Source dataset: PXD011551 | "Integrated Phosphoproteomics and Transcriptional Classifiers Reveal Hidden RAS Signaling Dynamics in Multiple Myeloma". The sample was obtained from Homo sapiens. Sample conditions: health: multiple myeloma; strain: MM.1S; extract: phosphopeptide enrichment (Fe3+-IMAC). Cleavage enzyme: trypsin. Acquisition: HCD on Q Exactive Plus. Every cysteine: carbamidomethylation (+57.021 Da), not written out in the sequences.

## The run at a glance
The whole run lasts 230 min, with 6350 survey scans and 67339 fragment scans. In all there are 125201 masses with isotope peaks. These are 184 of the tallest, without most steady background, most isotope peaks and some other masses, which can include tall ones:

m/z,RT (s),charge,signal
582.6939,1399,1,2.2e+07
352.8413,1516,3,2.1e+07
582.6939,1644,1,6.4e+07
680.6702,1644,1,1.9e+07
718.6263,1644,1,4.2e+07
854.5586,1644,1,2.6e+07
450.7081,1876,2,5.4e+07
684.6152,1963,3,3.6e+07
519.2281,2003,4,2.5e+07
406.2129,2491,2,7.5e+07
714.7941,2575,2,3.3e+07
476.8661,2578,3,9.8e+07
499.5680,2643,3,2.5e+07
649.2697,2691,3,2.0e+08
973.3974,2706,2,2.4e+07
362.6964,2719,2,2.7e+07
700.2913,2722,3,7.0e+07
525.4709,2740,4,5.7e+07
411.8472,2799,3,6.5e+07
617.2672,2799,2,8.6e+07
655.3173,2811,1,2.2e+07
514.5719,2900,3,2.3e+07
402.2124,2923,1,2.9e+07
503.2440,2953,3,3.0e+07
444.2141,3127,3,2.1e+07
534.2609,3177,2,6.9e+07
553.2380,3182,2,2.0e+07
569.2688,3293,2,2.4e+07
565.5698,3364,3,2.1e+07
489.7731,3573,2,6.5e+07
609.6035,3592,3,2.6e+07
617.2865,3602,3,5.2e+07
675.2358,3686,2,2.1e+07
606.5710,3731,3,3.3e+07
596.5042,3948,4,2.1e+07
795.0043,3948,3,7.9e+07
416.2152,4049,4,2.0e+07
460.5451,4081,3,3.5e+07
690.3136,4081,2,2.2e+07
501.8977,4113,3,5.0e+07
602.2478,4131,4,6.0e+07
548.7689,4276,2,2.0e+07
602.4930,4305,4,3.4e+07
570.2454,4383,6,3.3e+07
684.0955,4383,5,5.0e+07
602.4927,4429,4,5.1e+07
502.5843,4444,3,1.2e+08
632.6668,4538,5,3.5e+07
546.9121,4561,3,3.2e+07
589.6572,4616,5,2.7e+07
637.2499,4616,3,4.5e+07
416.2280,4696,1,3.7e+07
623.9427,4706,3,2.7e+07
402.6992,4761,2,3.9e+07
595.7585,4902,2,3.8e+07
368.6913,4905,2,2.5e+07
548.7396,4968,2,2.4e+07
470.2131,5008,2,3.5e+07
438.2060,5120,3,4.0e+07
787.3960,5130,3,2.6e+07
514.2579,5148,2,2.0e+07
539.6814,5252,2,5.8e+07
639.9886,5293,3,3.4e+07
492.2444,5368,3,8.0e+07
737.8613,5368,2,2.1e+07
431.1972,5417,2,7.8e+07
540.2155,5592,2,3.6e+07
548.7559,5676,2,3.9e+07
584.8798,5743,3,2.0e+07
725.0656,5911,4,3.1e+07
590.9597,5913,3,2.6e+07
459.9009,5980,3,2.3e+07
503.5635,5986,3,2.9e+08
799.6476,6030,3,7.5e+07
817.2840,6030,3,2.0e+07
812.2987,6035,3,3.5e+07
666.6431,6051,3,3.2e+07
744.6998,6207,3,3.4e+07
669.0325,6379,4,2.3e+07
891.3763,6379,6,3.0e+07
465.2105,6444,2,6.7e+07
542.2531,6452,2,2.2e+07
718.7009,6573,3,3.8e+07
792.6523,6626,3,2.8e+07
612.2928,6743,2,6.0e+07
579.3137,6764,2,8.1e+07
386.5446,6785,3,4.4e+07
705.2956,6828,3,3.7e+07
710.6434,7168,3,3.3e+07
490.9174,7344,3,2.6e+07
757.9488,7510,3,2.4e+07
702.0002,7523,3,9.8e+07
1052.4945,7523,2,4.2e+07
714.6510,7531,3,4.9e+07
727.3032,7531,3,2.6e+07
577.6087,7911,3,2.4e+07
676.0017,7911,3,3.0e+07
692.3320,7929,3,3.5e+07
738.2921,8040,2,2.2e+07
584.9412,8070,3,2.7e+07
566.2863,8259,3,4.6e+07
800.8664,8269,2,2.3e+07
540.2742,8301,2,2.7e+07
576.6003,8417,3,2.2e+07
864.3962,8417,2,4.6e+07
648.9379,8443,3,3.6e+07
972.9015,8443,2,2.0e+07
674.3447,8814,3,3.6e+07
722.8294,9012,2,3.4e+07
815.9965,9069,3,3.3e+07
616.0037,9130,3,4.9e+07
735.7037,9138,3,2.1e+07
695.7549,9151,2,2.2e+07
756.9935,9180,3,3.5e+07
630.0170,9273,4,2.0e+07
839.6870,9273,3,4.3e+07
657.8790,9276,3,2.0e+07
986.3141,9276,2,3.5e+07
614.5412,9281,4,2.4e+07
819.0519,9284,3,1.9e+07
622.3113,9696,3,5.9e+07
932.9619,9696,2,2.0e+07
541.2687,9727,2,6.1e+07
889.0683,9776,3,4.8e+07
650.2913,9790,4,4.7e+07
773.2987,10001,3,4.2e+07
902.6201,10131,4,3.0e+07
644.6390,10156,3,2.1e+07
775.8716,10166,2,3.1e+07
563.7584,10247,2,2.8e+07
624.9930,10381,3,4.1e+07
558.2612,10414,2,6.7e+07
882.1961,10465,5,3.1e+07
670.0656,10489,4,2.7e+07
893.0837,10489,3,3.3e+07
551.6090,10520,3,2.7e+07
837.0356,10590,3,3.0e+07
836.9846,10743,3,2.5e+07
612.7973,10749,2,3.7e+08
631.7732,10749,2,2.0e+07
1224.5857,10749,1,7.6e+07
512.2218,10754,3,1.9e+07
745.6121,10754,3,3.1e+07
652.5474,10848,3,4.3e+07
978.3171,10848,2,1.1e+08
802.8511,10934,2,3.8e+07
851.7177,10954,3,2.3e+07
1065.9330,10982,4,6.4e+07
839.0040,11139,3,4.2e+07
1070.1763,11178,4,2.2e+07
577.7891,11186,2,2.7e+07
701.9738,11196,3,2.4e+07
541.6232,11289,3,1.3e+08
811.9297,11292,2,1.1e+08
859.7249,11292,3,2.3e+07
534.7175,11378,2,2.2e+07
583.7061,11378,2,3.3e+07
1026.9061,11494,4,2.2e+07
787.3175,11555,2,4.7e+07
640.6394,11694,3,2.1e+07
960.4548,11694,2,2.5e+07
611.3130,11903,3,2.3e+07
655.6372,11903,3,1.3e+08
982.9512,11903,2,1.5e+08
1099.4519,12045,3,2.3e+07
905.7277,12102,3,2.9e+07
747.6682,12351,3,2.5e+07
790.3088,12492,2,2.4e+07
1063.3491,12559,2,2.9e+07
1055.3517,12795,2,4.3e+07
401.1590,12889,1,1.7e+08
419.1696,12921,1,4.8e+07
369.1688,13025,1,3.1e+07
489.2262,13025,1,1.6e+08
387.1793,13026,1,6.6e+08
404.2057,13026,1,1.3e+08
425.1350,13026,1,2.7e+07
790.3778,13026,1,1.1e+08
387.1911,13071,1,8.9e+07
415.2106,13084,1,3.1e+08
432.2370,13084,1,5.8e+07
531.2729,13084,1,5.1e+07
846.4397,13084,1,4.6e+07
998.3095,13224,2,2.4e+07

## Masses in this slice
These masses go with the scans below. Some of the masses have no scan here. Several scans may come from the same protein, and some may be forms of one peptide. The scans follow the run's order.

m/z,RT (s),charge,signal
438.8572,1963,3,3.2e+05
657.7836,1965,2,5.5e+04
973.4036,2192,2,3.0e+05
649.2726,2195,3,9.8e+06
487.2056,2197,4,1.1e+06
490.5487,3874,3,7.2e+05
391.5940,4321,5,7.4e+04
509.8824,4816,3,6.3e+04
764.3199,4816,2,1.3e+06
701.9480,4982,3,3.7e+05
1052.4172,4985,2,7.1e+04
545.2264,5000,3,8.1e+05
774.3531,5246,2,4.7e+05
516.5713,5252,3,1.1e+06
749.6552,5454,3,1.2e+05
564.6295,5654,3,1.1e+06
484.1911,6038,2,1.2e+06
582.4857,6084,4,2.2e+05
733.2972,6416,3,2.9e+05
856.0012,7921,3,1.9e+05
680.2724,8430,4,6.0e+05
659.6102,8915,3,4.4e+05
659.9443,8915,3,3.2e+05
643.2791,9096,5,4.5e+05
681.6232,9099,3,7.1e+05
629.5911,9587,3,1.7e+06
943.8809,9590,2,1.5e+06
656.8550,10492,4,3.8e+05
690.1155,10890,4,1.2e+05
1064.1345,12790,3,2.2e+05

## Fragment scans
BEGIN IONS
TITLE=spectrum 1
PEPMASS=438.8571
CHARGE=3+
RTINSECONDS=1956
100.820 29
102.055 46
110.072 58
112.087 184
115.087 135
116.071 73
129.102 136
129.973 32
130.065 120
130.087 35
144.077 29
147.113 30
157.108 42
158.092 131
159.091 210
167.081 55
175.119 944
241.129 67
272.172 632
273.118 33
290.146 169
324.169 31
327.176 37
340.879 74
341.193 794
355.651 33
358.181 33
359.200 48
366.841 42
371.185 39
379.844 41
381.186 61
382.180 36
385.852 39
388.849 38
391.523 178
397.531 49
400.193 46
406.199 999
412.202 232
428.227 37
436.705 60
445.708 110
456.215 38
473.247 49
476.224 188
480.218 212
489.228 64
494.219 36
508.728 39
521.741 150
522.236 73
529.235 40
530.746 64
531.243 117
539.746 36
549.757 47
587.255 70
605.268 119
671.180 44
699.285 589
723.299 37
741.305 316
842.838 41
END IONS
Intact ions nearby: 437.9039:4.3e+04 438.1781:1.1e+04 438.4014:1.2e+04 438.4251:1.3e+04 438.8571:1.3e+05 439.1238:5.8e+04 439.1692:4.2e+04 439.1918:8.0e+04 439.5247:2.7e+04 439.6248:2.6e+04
Identified fragments:
* 175.12 = y1
* 290.15 = y2
* 476.22 = y3
* 605.27 = y4
* 381.19 = y5 2+
* 445.71 = y6 2+
* 355.65 = b5 2+
* 157.11 = y1-H2O
* 158.09 = y1-NH3
* 273.12 = y2-NH3
* 587.26 = y4-H2O
* 436.71 = y6-H2O 2+
* 480.22 = y7-H3PO4 2+
* 241.13 = b2-NH3
* 327.18 = b3-H3PO4
* 456.22 = b4-H3PO4
* 371.19 = b6-H3PO4 2+
* 521.74 = b8-H3PO4 2+
* 406.20 = precursor-H3PO4 3+
* 102.06 = immonium E
* 112.09 = immonium R-NH3
* 159.09 = immonium W
Top candidate: TRS[Phospho]EREWDR [0.98]
Protein: Apoptotic chromatin condensation inducer in the nucleus (ACIN1, Q9UKV3)

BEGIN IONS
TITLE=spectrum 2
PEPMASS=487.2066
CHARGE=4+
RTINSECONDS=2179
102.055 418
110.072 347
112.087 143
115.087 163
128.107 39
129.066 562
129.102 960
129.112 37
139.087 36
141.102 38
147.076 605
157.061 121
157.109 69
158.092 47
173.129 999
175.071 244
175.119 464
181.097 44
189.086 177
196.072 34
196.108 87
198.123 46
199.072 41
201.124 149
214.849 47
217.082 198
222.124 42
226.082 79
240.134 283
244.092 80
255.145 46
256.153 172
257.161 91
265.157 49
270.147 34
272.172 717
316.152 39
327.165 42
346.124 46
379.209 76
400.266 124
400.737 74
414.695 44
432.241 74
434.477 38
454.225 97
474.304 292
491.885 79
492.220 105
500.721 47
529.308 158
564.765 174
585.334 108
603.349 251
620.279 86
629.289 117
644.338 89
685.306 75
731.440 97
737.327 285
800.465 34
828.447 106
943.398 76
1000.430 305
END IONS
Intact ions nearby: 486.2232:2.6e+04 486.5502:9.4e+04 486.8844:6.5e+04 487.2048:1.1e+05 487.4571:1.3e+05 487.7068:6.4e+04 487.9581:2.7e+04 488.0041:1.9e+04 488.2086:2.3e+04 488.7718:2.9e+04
Identified fragments:
* 175.12 = y1
* 272.17 = y2
* 400.27 = y3
* 529.31 = y4
* 265.16 = y4 2+
* 644.34 = y5
* 175.07 = b2
* 157.11 = y1-H2O
* 158.09 = y1-NH3
* 255.15 = y2-NH3
* 256.15 = y4-H2O 2+
* 414.70 = y7-H3PO4 2+
* 1000.43 = y9-H3PO4
* 500.72 = y9-H3PO4 2+
* 564.77 = y10-H3PO4 2+
* 629.29 = y11-H3PO4 2+
* 737.33 = y13-H3PO4 2+
* 157.06 = b2-H2O
* 244.09 = b3-H2O
* 147.08 = a2
* 346.12 = internal SEE
* 102.06 = immonium E
* 112.09 = immonium R-NH3
* 129.11 = immonium R
Top candidate: SSSISEEKGDS[Phospho]DDEKPR [0.99]
Protein: Apoptotic chromatin condensation inducer in the nucleus (ACIN1, Q9UKV3)

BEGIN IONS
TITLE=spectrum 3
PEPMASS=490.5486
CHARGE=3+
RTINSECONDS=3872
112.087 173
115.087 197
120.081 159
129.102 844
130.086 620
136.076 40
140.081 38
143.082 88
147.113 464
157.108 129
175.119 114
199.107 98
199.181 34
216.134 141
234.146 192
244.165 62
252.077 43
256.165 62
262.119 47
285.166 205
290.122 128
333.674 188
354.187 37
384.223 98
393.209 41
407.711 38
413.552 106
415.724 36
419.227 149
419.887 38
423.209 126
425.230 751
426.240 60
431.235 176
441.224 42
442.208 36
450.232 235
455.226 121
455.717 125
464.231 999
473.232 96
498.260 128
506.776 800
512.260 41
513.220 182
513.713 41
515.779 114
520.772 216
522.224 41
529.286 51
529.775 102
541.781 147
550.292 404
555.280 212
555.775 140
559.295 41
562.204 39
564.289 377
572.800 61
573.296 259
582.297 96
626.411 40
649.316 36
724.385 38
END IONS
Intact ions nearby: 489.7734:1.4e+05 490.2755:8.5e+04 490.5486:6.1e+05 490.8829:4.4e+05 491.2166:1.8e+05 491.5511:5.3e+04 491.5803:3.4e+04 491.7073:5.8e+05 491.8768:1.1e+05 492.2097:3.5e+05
Identified fragments:
* 147.11 = y1
* 234.15 = y2
* 426.24 = y7 2+
* 285.17 = b2
* 562.20 = b8 2+
* 129.10 = y1-H2O
* 130.09 = y1-NH3
* 216.13 = y2-H2O
* 354.19 = b3-H3PO4
* 513.22 = b8-H3PO4 2+
* 112.09 = immonium R-NH3
* 120.08 = immonium F
Top candidate: RQS[Phospho]S[Phospho]SRFNLSK [0.50]; or RQS[Phospho]SS[Phospho]RFNLSK [0.15]; or RQSS[Phospho]S[Phospho]RFNLSK [0.10]; or RQS[Phospho]SSRFNLS[Phospho]K [0.05]
Too few site-determining ions to place the modification firmly.
Protein: Serine/threonine-protein phosphatase 2A 56 kDa regulatory subunit delta isoform (PPP2R5D, Q14738)

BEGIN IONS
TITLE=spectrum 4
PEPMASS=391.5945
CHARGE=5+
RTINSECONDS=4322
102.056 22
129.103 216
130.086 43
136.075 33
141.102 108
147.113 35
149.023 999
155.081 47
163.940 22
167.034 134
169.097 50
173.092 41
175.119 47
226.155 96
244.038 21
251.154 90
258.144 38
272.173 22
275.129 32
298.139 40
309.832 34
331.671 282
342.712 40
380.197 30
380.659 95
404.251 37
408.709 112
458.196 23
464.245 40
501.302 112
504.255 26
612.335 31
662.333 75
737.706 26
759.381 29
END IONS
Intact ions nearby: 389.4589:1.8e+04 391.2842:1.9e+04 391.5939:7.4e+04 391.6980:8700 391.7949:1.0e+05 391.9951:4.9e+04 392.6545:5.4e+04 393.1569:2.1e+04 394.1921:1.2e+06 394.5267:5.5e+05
Identified fragments:
* 147.11 = y1
* 404.25 = y3
* 501.30 = y4
* 759.38 = y6
* 380.20 = y6 2+
* 464.25 = y8 2+
* 309.83 = y8 3+
* 251.15 = b2
* 380.66 = b6 2+
* 129.10 = y1-H2O
* 130.09 = y1-NH3
* 258.14 = y2-H2O
* 612.34 = y5-H2O
* 662.33 = b6-H3PO4
* 331.67 = b6-H3PO4 2+
* 408.71 = b8-H3PO4 2+
* 298.14 = internal PAE
* 102.06 = immonium E
Top candidate: IHRAS[Phospho]DPGLPAEEPKEK [0.99]
Protein: Multifunctional protein CAD (CAD, P27708)

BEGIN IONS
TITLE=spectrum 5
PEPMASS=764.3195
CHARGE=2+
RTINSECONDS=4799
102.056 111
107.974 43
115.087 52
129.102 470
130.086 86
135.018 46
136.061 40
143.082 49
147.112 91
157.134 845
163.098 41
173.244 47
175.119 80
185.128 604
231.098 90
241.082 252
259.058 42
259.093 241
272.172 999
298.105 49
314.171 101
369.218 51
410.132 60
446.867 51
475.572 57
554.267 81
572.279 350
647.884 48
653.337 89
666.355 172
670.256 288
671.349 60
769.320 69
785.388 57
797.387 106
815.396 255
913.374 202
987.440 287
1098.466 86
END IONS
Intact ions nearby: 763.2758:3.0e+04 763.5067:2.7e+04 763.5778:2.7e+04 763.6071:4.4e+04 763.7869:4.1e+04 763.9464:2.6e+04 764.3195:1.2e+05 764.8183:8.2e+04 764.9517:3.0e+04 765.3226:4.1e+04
Identified fragments:
* 175.12 = y1
* 272.17 = y2
* 670.26 = y6
* 769.32 = y7
* 913.37 = y9
* 185.13 = b2
* 314.17 = b3
* 572.28 = y6-H3PO4
* 671.35 = y7-H3PO4
* 815.40 = y9-H3PO4
* 987.44 = y11-H3PO4
* 157.13 = a2
* 231.10 = internal EE-CO
* 241.08 = internal EE-H2O
* 259.09 = internal EE
* 102.06 = immonium E
Top candidate: ALEEGDGSVSGSS[Phospho]PR [0.90]; or ALEEGDGSVSGS[Phospho]SPR [0.05]
Too few site-determining ions to place the modification firmly.
Protein: Formin-binding protein 4 (FNBP4, Q8N3X1)

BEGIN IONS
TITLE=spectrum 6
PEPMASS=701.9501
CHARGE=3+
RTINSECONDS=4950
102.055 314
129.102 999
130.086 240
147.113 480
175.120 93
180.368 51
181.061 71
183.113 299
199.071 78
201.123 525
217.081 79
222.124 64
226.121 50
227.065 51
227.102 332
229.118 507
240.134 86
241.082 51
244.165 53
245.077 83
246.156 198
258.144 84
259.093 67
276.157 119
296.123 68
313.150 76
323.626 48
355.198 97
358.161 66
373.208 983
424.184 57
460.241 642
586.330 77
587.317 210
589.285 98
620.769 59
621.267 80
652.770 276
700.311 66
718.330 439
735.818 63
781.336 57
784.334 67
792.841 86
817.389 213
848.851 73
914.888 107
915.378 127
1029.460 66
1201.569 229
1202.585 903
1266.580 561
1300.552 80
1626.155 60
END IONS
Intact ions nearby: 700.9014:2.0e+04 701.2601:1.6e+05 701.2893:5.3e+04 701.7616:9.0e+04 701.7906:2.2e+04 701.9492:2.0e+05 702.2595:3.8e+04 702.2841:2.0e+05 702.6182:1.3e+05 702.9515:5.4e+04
Identified fragments:
* 147.11 = y1
* 276.16 = y2
* 373.21 = y3
* 460.24 = y4
* 589.29 = y5
* 718.33 = y6
* 817.39 = y7
* 229.12 = b2
* 358.16 = b3
* 129.10 = y1-H2O
* 130.09 = y1-NH3
* 258.14 = y2-H2O
* 355.20 = y3-H2O
* 700.31 = y6-H2O
* 201.12 = a2
* 199.07 = internal ES-H2O
* 217.08 = internal ES
* 227.07 = internal DE-H2O
* 227.10 = internal PE
* 241.08 = internal EE-H2O
* 245.08 = internal DE
* 259.09 = internal EE
* 102.06 = immonium E
Top candidate: IDENS[Phospho]DKEM[Oxidation]EVEESPEK [0.99]
Protein: Formin-binding protein 4 (FNBP4, Q8N3X1)

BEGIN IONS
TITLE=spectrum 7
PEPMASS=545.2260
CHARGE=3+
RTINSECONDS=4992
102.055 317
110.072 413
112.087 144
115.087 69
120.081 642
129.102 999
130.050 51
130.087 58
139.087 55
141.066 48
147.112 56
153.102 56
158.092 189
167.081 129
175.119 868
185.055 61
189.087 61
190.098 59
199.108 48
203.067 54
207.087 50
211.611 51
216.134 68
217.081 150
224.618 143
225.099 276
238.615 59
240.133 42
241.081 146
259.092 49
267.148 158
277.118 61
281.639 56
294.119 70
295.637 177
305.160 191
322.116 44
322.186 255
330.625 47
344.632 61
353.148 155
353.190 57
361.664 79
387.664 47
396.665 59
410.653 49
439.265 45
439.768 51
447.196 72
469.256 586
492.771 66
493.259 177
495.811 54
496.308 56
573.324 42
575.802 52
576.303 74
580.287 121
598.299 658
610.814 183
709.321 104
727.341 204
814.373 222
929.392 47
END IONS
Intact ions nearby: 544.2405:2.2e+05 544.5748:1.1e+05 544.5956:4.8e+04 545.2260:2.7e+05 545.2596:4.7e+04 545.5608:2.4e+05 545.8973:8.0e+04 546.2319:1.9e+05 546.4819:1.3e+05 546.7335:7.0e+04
Identified fragments:
* 175.12 = y1
* 322.19 = y2
* 469.26 = y3
* 598.30 = y4
* 727.34 = y5
* 814.37 = y6
* 929.39 = y7
* 216.13 = b2
* 353.19 = b3
* 410.65 = b7 2+
* 158.09 = y1-NH3
* 305.16 = y2-NH3
* 580.29 = y4-H2O
* 199.11 = b2-NH3
* 211.61 = b4-H3PO4 2+
* 361.66 = b7-H3PO4 2+
* 185.06 = internal DS-H2O
* 189.09 = internal SE-CO
* 203.07 = internal DS
* 207.09 = internal SH-H2O
* 217.08 = internal SE
* 225.10 = internal SH
* 241.08 = internal EE-H2O
* 259.09 = internal EE
* 277.12 = internal EF
* 102.06 = immonium E
* 110.07 = immonium H
* 112.09 = immonium R-NH3
* 120.08 = immonium F
Top candidate: KSHS[Phospho]ANDSEEFFR [0.98]
Protein: Uncharacterized protein KIAA0930 (KIAA0930, Q6ICG6)

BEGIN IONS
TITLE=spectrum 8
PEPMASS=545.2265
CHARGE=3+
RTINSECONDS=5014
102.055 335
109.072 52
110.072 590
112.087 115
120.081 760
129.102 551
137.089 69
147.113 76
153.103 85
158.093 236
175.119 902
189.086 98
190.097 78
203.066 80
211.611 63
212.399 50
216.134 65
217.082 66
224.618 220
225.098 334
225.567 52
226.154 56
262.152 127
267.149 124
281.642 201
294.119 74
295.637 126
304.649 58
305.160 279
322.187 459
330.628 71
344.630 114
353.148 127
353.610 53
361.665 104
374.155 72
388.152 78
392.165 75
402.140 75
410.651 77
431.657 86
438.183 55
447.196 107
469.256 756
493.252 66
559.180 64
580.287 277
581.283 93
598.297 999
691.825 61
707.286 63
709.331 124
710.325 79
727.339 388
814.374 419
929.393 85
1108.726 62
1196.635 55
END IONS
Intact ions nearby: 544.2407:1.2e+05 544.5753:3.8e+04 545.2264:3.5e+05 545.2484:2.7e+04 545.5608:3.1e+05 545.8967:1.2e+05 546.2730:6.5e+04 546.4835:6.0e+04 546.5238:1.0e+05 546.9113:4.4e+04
The same precursor as scan 7 and at about the same time. Recurring here: that scan's b7 2+, y1, y2, y3, y4, y5, y6 and y7.
Identified fragments:
* 175.12 = y1
* 322.19 = y2
* 469.26 = y3
* 598.30 = y4
* 727.34 = y5
* 814.37 = y6
* 929.39 = y7
* 216.13 = b2
* 410.65 = b7 2+
* 158.09 = y1-NH3
* 305.16 = y2-NH3
* 580.29 = y4-H2O
* 709.33 = y5-H2O
* 211.61 = b4-H3PO4 2+
* 493.25 = b5-H3PO4
* 361.67 = b7-H3PO4 2+
* 402.14 = b7-NH3 2+
* 189.09 = internal SE-CO
* 203.07 = internal DS
* 217.08 = internal SE
* 225.10 = internal SH
* 102.06 = immonium E
* 110.07 = immonium H
* 112.09 = immonium R-NH3
* 120.08 = immonium F
Top candidate: KSHS[Phospho]ANDSEEFFR [0.80]; or KS[Phospho]HSANDSEEFFR [0.15]
Too few site-determining ions to place the modification firmly.
Protein: Uncharacterized protein KIAA0930 (KIAA0930, Q6ICG6)

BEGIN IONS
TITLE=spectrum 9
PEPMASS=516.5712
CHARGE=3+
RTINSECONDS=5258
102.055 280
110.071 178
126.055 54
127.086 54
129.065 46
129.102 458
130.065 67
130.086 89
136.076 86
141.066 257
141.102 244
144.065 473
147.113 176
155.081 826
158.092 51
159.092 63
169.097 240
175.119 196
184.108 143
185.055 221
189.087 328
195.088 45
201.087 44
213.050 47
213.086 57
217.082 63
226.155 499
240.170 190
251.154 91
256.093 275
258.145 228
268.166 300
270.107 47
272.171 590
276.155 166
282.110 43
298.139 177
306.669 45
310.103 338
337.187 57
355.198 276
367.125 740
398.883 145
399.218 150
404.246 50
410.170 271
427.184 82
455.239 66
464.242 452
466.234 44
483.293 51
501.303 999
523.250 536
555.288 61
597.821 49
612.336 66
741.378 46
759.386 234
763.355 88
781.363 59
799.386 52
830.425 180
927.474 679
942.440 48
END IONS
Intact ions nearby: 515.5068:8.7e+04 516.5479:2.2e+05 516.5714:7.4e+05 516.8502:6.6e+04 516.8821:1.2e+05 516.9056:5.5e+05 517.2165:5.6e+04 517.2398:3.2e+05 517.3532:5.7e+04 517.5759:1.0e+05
Relative to scan 4, the neutral mass is about 406.24 Da lighter. The peaks in common include that scan's y1, y3, y4, y6 and y8 2+.
Identified fragments:
* 147.11 = y1
* 276.16 = y2
* 404.25 = y3
* 501.30 = y4
* 251.15 = y4 2+
* 759.39 = y6
* 830.43 = y7
* 927.47 = y8
* 464.24 = y8 2+
* 597.82 = y11 2+
* 398.88 = y11 3+
* 129.10 = y1-H2O
* 130.09 = y1-NH3
* 258.15 = y2-H2O
* 483.29 = y4-H2O
* 612.34 = y5-H2O
* 306.67 = y5-H2O 2+
* 741.38 = y6-H2O
* 455.24 = y8-H2O 2+
* 141.07 = b2-H3PO4
* 256.09 = b3-H3PO4
* 410.17 = b5-H3PO4
* 523.25 = b6-H3PO4
* 268.17 = internal PGL
* 270.11 = internal DPG
* 298.14 = internal PAE
* 337.19 = internal EPK-H2O
* 355.20 = internal EPK
* 427.18 = internal PAEE
* 102.06 = immonium E
* 399.22 = y11 3+ M+1
Top candidate: AS[Phospho]DPGLPAEEPKEK [0.99]
Protein: Multifunctional protein CAD (CAD, P27708)

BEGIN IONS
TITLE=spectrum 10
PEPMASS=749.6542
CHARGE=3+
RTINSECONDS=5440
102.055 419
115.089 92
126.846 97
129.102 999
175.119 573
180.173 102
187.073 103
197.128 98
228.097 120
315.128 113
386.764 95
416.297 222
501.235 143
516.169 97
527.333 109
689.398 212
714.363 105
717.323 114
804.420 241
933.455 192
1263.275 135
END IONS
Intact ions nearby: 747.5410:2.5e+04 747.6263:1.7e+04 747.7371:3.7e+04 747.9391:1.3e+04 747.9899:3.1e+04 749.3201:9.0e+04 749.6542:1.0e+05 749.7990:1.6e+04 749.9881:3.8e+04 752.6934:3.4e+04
Identified fragments:
* 175.12 = y1
* 416.30 = y3
* 689.40 = y6
* 804.42 = y7
* 933.46 = y8
* 102.06 = immonium E
Top candidate: KDSNELSDS[Phospho]AGEEDSADLKR as its M+1 isotope [0.30]; or KDSNELS[Phospho]DSAGEEDSADLKR as its M+1 isotope [0.30]; or KDS[Phospho]NELSDSAGEEDSADLKR as its M+1 isotope [0.25]
Too few site-determining ions to place the modification firmly.
Protein: ATPase MORC2 (MORC2, Q9Y6X9)

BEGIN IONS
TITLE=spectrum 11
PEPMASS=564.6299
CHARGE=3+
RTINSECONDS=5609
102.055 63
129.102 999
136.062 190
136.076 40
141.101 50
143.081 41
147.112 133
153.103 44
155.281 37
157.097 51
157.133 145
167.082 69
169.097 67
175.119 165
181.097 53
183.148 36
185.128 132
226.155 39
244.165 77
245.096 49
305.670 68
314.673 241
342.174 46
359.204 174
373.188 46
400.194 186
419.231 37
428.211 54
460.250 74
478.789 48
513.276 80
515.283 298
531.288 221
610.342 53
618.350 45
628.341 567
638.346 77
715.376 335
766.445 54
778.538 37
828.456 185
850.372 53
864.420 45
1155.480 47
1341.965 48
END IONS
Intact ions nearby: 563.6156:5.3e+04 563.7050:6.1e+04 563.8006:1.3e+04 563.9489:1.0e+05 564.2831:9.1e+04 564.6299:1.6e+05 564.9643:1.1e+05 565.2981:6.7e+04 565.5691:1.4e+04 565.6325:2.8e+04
Identified fragments:
* 175.12 = y1
* 359.20 = y3
* 460.25 = y4
* 531.29 = y5
* 628.34 = y6
* 314.67 = y6 2+
* 715.38 = y7
* 828.46 = y8
* 864.42 = b7
* 342.17 = y3-NH3
* 513.28 = y5-H2O
* 305.67 = y6-H2O 2+
* 428.21 = b4-H3PO4
* 638.35 = b6-H3PO4
* 766.45 = b7-H3PO4
* 618.35 = b12-H3PO4 2+
* 141.10 = internal PA-CO
* 169.10 = internal PA
* 102.06 = immonium E
Top candidate: KTES[Phospho]PIKLSPATPSR [0.90]; or KT[Phospho]ESPIKLSPATPSR [0.10]
Too few site-determining ions to place the modification firmly.
Protein: ATPase MORC2 (MORC2, Q9Y6X9)

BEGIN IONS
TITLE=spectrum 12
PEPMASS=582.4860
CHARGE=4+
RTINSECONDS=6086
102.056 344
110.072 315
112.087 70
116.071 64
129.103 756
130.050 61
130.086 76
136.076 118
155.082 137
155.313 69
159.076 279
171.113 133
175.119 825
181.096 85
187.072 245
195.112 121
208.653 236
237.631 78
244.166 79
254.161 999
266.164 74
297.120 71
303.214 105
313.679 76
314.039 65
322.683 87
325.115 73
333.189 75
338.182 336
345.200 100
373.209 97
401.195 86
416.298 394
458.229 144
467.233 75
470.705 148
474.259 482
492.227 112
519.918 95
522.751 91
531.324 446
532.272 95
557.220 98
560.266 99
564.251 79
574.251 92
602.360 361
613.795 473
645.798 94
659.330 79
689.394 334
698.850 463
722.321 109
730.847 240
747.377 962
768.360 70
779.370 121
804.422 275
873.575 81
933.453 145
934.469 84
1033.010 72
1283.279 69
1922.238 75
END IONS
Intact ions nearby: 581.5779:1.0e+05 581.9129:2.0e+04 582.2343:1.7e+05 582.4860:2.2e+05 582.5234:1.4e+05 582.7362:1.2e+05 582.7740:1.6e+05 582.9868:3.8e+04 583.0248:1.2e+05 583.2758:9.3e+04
Identified fragments:
* 175.12 = y1
* 303.21 = y2
* 416.30 = y3
* 208.65 = y3 2+
* 531.32 = y4
* 266.16 = y4 2+
* 602.36 = y5
* 689.39 = y6
* 345.20 = y6 2+
* 804.42 = y7
* 933.45 = y8
* 467.23 = y8 2+
* 560.27 = y10 2+
* 574.25 = b5
* 458.23 = y8-H2O 2+
* 522.75 = y9-H2O 2+
* 557.22 = b5-NH3
* 102.06 = immonium E
* 112.09 = immonium R-NH3
Top candidate: KDSNELS[Phospho]DS[Phospho]AGEEDSADLKR as its M+1 isotope [0.98]
Protein: ATPase MORC2 (MORC2, Q9Y6X9)

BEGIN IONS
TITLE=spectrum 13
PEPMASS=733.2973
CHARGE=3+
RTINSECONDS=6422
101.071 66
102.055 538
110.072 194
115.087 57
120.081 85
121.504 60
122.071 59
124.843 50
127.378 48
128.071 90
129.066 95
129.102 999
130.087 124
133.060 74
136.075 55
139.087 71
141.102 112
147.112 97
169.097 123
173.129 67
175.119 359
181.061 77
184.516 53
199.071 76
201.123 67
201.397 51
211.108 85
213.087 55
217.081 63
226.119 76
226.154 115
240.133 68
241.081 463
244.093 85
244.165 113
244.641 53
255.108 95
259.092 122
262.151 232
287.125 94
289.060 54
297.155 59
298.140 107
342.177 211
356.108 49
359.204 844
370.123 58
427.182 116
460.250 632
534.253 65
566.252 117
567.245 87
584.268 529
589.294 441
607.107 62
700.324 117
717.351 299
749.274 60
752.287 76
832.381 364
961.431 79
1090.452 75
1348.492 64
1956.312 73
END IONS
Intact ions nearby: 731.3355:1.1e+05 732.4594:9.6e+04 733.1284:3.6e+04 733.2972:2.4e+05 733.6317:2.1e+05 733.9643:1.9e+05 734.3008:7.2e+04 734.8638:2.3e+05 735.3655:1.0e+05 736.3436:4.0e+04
Identified fragments:
* 175.12 = y1
* 262.15 = y2
* 359.20 = y3
* 460.25 = y4
* 589.29 = y5
* 717.35 = y6
* 832.38 = y7
* 961.43 = y8
* 201.12 = b2
* 342.18 = y3-NH3
* 700.32 = y6-NH3
* 584.27 = b6-H3PO4
* 1348.49 = b12-H2O
* 173.13 = a2
* 141.10 = internal PA-CO
* 169.10 = internal PA
* 199.07 = internal SE-H2O
* 217.08 = internal SE
* 226.12 = internal QP
* 241.08 = internal EE-H2O
* 244.09 = internal DQ
* 259.09 = internal EE
* 297.16 = internal QPA
* 298.14 = internal PAE
* 427.18 = internal PAEE
* 101.07 = immonium Q
* 102.06 = immonium E
Top candidate: LSEGS[Phospho]QPAEEEEDQETPSR [0.95]
Protein: Apoptotic chromatin condensation inducer in the nucleus (ACIN1, Q9UKV3)

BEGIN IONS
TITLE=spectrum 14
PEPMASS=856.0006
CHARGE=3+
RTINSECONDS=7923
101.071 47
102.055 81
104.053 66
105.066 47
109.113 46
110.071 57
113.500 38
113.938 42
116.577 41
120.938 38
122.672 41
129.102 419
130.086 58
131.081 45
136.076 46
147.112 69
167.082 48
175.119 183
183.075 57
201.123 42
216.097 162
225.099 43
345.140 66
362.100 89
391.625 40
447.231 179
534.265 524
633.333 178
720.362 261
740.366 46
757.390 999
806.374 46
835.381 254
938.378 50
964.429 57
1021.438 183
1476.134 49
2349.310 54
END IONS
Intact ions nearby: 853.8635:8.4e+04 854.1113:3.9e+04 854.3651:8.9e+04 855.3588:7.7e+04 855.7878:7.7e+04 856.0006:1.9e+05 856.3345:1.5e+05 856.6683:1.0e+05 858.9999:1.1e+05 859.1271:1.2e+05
Identified fragments:
* 175.12 = y1
* 447.23 = y4
* 534.27 = y5
* 633.33 = y6
* 720.36 = y7
* 835.38 = y8
* 964.43 = y9
* 1021.44 = y10
* 131.08 = a2
* 216.10 = internal SQ
* 362.10 = internal MDD
* 101.07 = immonium Q
* 102.06 = immonium E
* 104.05 = immonium M
Top candidate: GTMDDIS[Phospho]QEEGSSQGEDSVSGSQR [0.30]; or GTMDDISQEEGSS[Phospho]QGEDSVSGSQR [0.25]; or GTMDDISQEEGS[Phospho]SQGEDSVSGSQR [0.20]; or GT[Phospho]MDDISQEEGSSQGEDSVSGSQR [0.15]
Too few site-determining ions to place the modification firmly.
Protein: Structural maintenance of chromosomes protein 1A (SMC1A, Q14683)

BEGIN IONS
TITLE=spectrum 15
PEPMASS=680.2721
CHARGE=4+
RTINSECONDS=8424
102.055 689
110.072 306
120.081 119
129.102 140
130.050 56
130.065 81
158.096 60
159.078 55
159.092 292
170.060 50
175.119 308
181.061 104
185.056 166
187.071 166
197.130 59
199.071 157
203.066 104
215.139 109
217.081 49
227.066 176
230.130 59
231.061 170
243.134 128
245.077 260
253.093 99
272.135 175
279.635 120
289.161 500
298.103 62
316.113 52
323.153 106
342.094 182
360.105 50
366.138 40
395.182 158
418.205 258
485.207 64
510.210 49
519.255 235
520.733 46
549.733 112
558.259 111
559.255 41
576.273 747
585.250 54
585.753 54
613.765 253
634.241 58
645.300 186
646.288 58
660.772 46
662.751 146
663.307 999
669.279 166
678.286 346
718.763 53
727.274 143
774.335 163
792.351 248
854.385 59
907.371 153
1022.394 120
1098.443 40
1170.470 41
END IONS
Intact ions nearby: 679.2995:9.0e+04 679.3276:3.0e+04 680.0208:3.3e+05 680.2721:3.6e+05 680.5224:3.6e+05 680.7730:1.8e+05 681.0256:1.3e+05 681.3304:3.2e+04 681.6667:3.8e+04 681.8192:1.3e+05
Identified fragments: none
Top candidate: unknown

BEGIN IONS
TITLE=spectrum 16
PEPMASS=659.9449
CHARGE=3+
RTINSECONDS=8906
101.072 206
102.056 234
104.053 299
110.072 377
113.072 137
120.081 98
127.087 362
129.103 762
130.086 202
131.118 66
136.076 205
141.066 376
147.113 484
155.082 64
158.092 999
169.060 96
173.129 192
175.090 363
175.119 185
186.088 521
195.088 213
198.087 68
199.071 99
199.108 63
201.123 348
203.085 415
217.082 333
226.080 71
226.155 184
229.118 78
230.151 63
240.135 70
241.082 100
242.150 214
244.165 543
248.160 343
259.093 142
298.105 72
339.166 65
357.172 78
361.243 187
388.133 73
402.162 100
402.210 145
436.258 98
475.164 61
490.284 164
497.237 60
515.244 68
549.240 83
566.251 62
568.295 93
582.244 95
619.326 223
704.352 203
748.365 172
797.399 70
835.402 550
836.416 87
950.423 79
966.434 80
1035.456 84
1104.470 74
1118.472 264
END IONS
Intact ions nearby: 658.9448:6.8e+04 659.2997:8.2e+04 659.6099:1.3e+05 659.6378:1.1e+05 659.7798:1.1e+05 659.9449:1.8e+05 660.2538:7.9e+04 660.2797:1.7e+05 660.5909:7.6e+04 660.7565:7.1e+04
Identified fragments:
* 147.11 = y1
* 248.16 = y2
* 361.24 = y3
* 490.28 = y4
* 619.33 = y5
* 748.37 = y6
* 835.40 = y7
* 966.43 = y8
* 186.09 = b2
* 402.16 = b4
* 515.24 = b5
* 129.10 = y1-H2O
* 130.09 = y1-NH3
* 230.15 = y2-H2O
* 1035.46 = y9-H3PO4
* 169.06 = b2-NH3
* 497.24 = b5-H2O
* 158.09 = a2
* 388.13 = internal EEE
* 475.16 = internal SEEE
* 101.07 = immonium Q
* 102.06 = immonium E
* 104.05 = immonium M
Top candidate: NATDLQNSS[Phospho]MSEEELTK as its M+1 isotope [0.60]; or NATDLQNS[Phospho]SMSEEELTK as its M+1 isotope [0.35]
Too few site-determining ions to place the modification firmly.
Protein: Peroxisomal biogenesis factor 19 (PEX19, P40855)

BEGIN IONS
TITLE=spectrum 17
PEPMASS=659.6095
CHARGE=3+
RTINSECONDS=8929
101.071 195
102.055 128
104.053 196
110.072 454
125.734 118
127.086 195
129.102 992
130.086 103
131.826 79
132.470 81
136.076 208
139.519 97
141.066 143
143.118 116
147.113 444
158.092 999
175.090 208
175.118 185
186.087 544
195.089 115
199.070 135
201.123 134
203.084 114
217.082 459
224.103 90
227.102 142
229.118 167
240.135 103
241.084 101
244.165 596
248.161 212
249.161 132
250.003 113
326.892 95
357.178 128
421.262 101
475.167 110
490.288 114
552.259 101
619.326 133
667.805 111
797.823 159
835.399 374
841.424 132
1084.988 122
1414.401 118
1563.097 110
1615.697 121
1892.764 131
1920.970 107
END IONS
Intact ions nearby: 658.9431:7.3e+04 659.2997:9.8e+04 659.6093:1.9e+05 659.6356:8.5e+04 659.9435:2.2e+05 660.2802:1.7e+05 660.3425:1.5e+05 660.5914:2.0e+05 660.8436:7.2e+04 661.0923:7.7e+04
Identified fragments:
* 147.11 = y1
* 248.16 = y2
* 490.29 = y4
* 619.33 = y5
* 835.40 = y7
* 186.09 = b2
* 129.10 = y1-H2O
* 130.09 = y1-NH3
* 158.09 = a2
* 357.18 = internal DLQ
* 475.17 = internal SEEE
* 101.07 = immonium Q
* 102.06 = immonium E
* 104.05 = immonium M
Top candidate: NATDLQNS[Phospho]SMSEEELTK [0.40]; or NATDLQNSS[Phospho]MSEEELTK [0.35]; or NAT[Phospho]DLQNSSMSEEELTK [0.10]
Too few site-determining ions to place the modification firmly.
Protein: Peroxisomal biogenesis factor 19 (PEX19, P40855)

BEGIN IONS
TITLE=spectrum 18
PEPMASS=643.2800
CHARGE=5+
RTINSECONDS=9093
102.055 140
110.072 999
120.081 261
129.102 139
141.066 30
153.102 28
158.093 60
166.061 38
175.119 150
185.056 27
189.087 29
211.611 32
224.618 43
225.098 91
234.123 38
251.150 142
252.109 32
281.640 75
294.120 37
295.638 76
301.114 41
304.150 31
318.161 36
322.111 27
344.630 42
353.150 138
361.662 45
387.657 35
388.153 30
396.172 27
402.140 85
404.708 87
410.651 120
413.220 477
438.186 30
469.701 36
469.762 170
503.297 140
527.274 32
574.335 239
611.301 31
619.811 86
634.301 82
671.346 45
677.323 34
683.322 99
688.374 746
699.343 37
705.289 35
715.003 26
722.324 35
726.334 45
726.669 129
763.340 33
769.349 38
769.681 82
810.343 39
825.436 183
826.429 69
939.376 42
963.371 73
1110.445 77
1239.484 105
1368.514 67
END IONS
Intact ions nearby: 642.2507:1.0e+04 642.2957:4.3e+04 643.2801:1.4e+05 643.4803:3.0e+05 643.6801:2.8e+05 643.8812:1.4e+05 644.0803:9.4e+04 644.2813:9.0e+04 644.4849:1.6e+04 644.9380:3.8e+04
Identified fragments:
* 175.12 = y1
* 503.30 = y4
* 574.34 = y5
* 688.37 = y6
* 825.44 = y7
* 413.22 = y7 2+
* 469.76 = y8 2+
* 527.27 = y9 2+
* 619.81 = y12 2+
* 677.32 = y13 2+
* 634.30 = y17 3+
* 683.32 = y18 3+
* 726.33 = y19 3+
* 769.35 = y20 3+
* 410.65 = b7 2+
* 158.09 = y1-NH3
* 671.35 = y6-NH3
* 404.71 = y7-NH3 2+
* 611.30 = y12-NH3 2+
* 211.61 = b4-H3PO4 2+
* 304.15 = b6-H3PO4 2+
* 344.63 = b6-NH3 2+
* 722.32 = b7-H3PO4
* 361.66 = b7-H3PO4 2+
* 402.14 = b7-NH3 2+
* 469.70 = b9-H3PO4 2+
* 225.10 = internal HS
* 251.15 = internal LH
* 252.11 = internal HN
* 301.11 = internal AND
* 102.06 = immonium E
* 110.07 = immonium H
* 120.08 = immonium F
* 769.68 = y20 3+ M+1
Top candidate: KS[Phospho]HSANDSEEFFREDDGGADLHNATNLR [0.55]; or KSHS[Phospho]ANDSEEFFREDDGGADLHNATNLR [0.40]
Too few site-determining ions to place the modification firmly.
Protein: Uncharacterized protein KIAA0930 (KIAA0930, Q6ICG6)

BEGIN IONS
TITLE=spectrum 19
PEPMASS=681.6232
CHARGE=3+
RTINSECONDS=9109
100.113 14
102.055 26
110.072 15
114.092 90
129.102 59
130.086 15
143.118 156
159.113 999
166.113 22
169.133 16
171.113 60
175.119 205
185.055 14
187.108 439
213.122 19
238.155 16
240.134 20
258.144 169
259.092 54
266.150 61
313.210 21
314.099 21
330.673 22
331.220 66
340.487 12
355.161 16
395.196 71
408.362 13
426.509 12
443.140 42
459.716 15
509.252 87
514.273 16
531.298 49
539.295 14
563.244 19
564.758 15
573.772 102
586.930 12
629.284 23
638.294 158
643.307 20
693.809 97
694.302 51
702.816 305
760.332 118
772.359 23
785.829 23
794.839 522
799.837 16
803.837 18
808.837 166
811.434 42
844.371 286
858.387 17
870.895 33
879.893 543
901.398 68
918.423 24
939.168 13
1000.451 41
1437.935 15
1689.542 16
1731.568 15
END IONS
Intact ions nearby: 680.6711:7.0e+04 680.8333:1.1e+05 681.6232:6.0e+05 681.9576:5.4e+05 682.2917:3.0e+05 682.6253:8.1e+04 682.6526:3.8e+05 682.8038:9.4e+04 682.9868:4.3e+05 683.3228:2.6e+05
Identified fragments:
* 175.12 = y1
* 331.22 = y2
* 166.11 = y2 2+
* 531.30 = y4
* 266.15 = y4 2+
* 330.67 = y5 2+
* 395.20 = y6 2+
* 918.42 = y7
* 459.72 = y7 2+
* 509.25 = y8 2+
* 573.77 = y9 2+
* 638.29 = y10 2+
* 702.82 = y11 2+
* 760.33 = y12 2+
* 187.11 = b2
* 258.14 = b3
* 313.21 = y2-H2O
* 514.27 = y4-NH3
* 772.36 = y6-NH3
* 901.40 = y7-NH3
* 629.28 = y10-H2O 2+
* 693.81 = y11-H2O 2+
* 694.30 = y11-NH3 2+
* 794.84 = y13-H3PO4 2+
* 844.37 = y14-H3PO4 2+
* 879.89 = y15-H3PO4 2+
* 240.13 = b3-H2O
* 159.11 = a2
* 143.12 = internal VA-CO
* 171.11 = internal VA
* 259.09 = internal EE
* 102.06 = immonium E
Top candidate: SVAVS[Phospho]DEEEVEEEAERR [0.99]
Protein: ATPase MORC2 (MORC2, Q9Y6X9)

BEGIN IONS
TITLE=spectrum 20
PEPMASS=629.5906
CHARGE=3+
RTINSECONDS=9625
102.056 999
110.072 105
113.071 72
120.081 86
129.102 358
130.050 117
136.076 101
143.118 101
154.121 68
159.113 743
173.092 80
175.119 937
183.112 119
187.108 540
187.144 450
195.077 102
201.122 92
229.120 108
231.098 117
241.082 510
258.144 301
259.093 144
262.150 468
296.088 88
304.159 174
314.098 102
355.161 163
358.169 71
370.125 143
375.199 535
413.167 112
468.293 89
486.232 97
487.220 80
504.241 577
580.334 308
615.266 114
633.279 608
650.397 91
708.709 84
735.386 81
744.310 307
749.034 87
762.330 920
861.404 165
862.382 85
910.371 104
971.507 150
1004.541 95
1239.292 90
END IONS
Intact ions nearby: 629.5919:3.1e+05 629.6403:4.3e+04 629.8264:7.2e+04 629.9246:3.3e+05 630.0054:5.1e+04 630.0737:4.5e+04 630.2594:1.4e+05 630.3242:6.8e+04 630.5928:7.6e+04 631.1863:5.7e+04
Against scan 19, this peptide measures about 156.10 Da lighter. The peaks in common include scan 19's b2, b3 and y1. Moved by the same mass: scan 19's y4 to 375.20 (y3 here), y7 to 762.33 (y6 here).
Identified fragments:
* 175.12 = y1
* 304.16 = y2
* 375.20 = y3
* 504.24 = y4
* 633.28 = y5
* 762.33 = y6
* 861.40 = y7
* 187.11 = b2
* 258.14 = b3
* 358.17 = y3-NH3
* 486.23 = y4-H2O
* 487.22 = y4-NH3
* 615.27 = y5-H2O
* 744.31 = y6-H2O
* 159.11 = a2
* 201.12 = internal EV-CO
* 229.12 = internal EV
* 231.10 = internal EE-CO
* 241.08 = internal EE-H2O
* 259.09 = internal EE
* 102.06 = immonium E
Top candidate: SVAVS[Phospho]DEEEVEEEAER [0.99]
Protein: ATPase MORC2 (MORC2, Q9Y6X9)

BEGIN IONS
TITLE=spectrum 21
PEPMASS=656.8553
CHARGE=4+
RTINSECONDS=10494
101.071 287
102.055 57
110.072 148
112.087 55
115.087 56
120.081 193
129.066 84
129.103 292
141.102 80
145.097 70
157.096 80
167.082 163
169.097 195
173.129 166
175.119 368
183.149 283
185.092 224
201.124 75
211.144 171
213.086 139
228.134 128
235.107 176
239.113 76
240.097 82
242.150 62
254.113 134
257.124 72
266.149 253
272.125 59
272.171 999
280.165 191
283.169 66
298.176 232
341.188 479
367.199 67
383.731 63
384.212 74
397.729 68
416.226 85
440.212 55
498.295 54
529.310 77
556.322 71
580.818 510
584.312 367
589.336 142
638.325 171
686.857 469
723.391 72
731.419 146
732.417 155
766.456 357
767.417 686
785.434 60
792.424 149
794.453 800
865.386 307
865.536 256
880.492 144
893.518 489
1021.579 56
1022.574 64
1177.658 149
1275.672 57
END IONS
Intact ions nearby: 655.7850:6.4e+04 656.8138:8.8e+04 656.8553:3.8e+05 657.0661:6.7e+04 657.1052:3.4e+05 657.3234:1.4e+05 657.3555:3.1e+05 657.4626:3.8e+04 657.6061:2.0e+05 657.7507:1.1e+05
Identified fragments:
* 175.12 = y1
* 272.17 = y2
* 865.39 = y7
* 638.33 = y11 2+
* 416.23 = b4
* 584.31 = b6
* 341.19 = b7 2+
* 794.45 = b8
* 397.73 = b8 2+
* 893.52 = b9
* 1021.58 = b10
* 767.42 = b15 2+
* 880.49 = b17 2+
* 556.32 = y5-H3PO4
* 384.21 = y7-H3PO4 2+
* 1177.66 = y11-H3PO4
* 589.34 = y11-H3PO4 2+
* 145.10 = a2
* 766.46 = a8
* 141.10 = internal PA-CO
* 157.10 = internal SP-CO
* 167.08 = internal SP-H2O
* 169.10 = internal PA
* 173.13 = internal LS-CO
* 183.15 = internal PL-CO
* 185.09 = internal SP
* 201.12 = internal LS
* 211.14 = internal PL
* 228.13 = internal VQ
* 242.15 = internal QL
* 254.11 = internal SPS-H2O
* 257.12 = internal QQ
* 266.15 = internal PAP
* 272.13 = internal SPS
* 280.17 = internal LSP-H2O
* 298.18 = internal LSP
* 101.07 = immonium Q
* 112.09 = immonium R-NH3
* 1022.57 = b10 M+1
Top candidate: TASRPAPLVQQLSPSLLPNSKS[Phospho]PR [0.75]; or TASRPAPLVQQLSPSLLPNS[Phospho]KSPR [0.20]
Too few site-determining ions to place the modification firmly.
Protein: ATPase MORC2 (MORC2, Q9Y6X9)

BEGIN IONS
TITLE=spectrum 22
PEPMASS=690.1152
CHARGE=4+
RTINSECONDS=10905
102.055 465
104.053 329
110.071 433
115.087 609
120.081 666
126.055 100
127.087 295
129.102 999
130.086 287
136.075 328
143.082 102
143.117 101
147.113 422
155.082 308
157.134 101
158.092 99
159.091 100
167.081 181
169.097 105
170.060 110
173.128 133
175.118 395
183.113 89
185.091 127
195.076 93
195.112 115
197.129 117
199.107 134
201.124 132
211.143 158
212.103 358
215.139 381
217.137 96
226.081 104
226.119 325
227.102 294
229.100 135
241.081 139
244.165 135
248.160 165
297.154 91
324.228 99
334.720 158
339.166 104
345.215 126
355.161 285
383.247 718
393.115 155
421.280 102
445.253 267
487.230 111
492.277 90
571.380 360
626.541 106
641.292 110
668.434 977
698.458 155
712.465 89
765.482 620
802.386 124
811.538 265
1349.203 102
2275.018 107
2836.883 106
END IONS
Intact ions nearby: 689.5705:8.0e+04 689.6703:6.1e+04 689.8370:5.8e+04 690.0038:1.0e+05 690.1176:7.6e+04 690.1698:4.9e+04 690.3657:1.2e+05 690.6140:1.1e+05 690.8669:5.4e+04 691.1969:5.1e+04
Identified fragments:
* 147.11 = y1
* 248.16 = y2
* 571.38 = y5
* 668.43 = y6
* 334.72 = y6 2+
* 765.48 = y7
* 383.25 = y7 2+
* 129.10 = b2 2+
* 698.46 = b7
* 811.54 = b8
* 130.09 = y1-NH3
* 324.23 = internal PLL
* 355.16 = internal PEQ
* 421.28 = internal PPLL
* 102.06 = immonium E
Top candidate: KKASLVALPEQTASEEET[Phospho]PPPLLTK [0.50]; or KKASLVALPEQTAS[Phospho]EEETPPPLLTK [0.25]; or KKASLVALPEQT[Phospho]ASEEETPPPLLTK [0.15]
Too few site-determining ions to place the modification firmly.
Protein: Apoptotic chromatin condensation inducer in the nucleus (ACIN1, Q9UKV3)

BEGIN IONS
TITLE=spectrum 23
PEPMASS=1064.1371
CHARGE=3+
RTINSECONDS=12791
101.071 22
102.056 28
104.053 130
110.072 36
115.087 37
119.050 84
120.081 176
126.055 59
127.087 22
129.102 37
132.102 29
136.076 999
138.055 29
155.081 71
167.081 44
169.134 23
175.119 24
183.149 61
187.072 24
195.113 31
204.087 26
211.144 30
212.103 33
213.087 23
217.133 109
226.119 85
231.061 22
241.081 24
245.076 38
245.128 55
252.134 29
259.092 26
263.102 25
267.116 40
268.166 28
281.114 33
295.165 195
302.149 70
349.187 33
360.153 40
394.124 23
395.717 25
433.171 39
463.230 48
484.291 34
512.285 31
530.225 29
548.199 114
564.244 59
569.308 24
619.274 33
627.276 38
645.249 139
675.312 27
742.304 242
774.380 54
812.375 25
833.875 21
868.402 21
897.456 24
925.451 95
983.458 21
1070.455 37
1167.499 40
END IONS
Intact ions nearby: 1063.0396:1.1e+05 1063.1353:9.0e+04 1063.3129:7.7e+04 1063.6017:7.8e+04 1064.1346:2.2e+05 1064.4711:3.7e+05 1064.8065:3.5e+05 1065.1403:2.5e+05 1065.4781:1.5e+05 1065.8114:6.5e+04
Identified fragments:
* 132.10 = y1
* 295.17 = y2
* 1070.46 = y9
* 1167.50 = y10
* 263.10 = b2
* 360.15 = b3
* 564.24 = b5
* 774.38 = b7
* 127.09 = internal GP-CO
* 155.08 = internal GP
* 183.15 = internal PI-CO
* 195.11 = internal PP
* 211.14 = internal PI
* 212.10 = internal PN
* 213.09 = internal DP
* 217.13 = internal PF-CO
* 231.06 = internal DD
* 245.13 = internal PF
* 252.13 = internal PPG
* 268.17 = internal GPI
* 302.15 = internal PFG
* 349.19 = internal PPGP
* 394.12 = internal YDD
* 433.17 = internal PGYD
* 463.23 = internal PDHL
* 512.29 = internal PFGPI
* 530.23 = internal PPGYD
* 548.20 = internal PGYDD
* 569.31 = internal PFGPIG
* 627.28 = internal PPPGYD
* 645.25 = internal PPGYDD
* 104.05 = immonium M
* 110.07 = immonium H
* 120.08 = immonium F
* 136.08 = immonium Y
Top candidate: FDPFGPIGTS[Phospho]PPGPNPDHLPPPGYDDMYL [0.80]; or FDPFGPIGT[Phospho]SPPGPNPDHLPPPGYDDMYL [0.10]
Too few site-determining ions to place the modification firmly.
Protein: Proteasome inhibitor PI31 subunit (PSMF1, Q92530)

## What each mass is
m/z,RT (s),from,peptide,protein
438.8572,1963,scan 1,TRS[Phospho]EREWDR,ACIN1
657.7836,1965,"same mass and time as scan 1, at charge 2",TRS[Phospho]EREWDR,ACIN1
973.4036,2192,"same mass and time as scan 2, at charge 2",SSSISEEKGDS[Phospho]DDEKPR,ACIN1
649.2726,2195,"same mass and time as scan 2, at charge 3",SSSISEEKGDS[Phospho]DDEKPR,ACIN1
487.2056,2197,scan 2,SSSISEEKGDS[Phospho]DDEKPR,ACIN1
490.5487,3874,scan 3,RQS[Phospho]S[Phospho]SRFNLSK (site uncertain),PPP2R5D
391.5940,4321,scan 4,IHRAS[Phospho]DPGLPAEEPKEK,CAD
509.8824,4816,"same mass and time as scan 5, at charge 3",ALEEGDGSVSGSS[Phospho]PR (site uncertain),FNBP4
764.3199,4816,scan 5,ALEEGDGSVSGSS[Phospho]PR (site uncertain),FNBP4
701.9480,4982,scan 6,IDENS[Phospho]DKEM[Oxidation]EVEESPEK,FNBP4
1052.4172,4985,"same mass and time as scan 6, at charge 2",IDENS[Phospho]DKEM[Oxidation]EVEESPEK,FNBP4
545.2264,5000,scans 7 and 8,KSHS[Phospho]ANDSEEFFR,KIAA0930
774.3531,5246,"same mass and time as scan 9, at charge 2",AS[Phospho]DPGLPAEEPKEK,CAD
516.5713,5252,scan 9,AS[Phospho]DPGLPAEEPKEK,CAD
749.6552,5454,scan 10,KDSNELSDS[Phospho]AGEEDSADLKR as its M+1 isotope (site uncertain),MORC2
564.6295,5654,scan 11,KTES[Phospho]PIKLSPATPSR (site uncertain),MORC2
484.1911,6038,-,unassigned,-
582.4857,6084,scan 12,KDSNELS[Phospho]DS[Phospho]AGEEDSADLKR as its M+1 isotope,MORC2
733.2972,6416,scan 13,LSEGS[Phospho]QPAEEEEDQETPSR,ACIN1
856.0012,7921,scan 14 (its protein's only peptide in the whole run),GTMDDIS[Phospho]QEEGSSQGEDSVSGSQR (site uncertain),SMC1A (rests on one peptide)
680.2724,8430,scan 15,unassigned,-
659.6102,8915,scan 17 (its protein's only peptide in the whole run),NATDLQNS[Phospho]SMSEEELTK (site uncertain),PEX19 (rests on one peptide)
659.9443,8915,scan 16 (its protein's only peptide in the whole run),NATDLQNSS[Phospho]MSEEELTK as its M+1 isotope (site uncertain),PEX19 (rests on one peptide)
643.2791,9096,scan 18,KS[Phospho]HSANDSEEFFREDDGGADLHNATNLR (site uncertain),KIAA0930
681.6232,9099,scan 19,SVAVS[Phospho]DEEEVEEEAERR,MORC2
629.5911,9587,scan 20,SVAVS[Phospho]DEEEVEEEAER,MORC2
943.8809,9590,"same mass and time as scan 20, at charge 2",SVAVS[Phospho]DEEEVEEEAER,MORC2
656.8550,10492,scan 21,TASRPAPLVQQLSPSLLPNSKS[Phospho]PR (site uncertain),MORC2
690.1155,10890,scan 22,KKASLVALPEQTASEEET[Phospho]PPPLLTK (site uncertain),ACIN1
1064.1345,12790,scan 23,FDPFGPIGTS[Phospho]PPGPNPDHLPPPGYDDMYL (site uncertain),PSMF1

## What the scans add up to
- Scans 1, 2, 13 and 22: 4 peptides of Apoptotic chromatin condensation inducer in the nucleus (ACIN1, Q9UKV3). These scans cover residues 206-222, 239-257, 397-421 and 1159-1167 of its 1341 residues.
- Scans 4 and 9: 2 peptides of Multifunctional protein CAD (CAD, P27708). These scans cover residues 1855-1871 of its 2225 residues.
- Scans 5 and 6: 2 peptides of Formin-binding protein 4 (FNBP4, Q8N3X1). These scans cover residues 420-434 and 495-511 of its 1017 residues.
- Scans 7, 8 and 18: 2 peptides of Uncharacterized protein KIAA0930 (KIAA0930, Q6ICG6). These scans cover residues 321-348 of its 404 residues.
- Scans 10, 11, 12, 19, 20 and 21: 5 peptides of ATPase MORC2 (MORC2, Q9Y6X9). These scans cover residues 684-707, 722-736, 739-755 and 771-790 of its 1032 residues.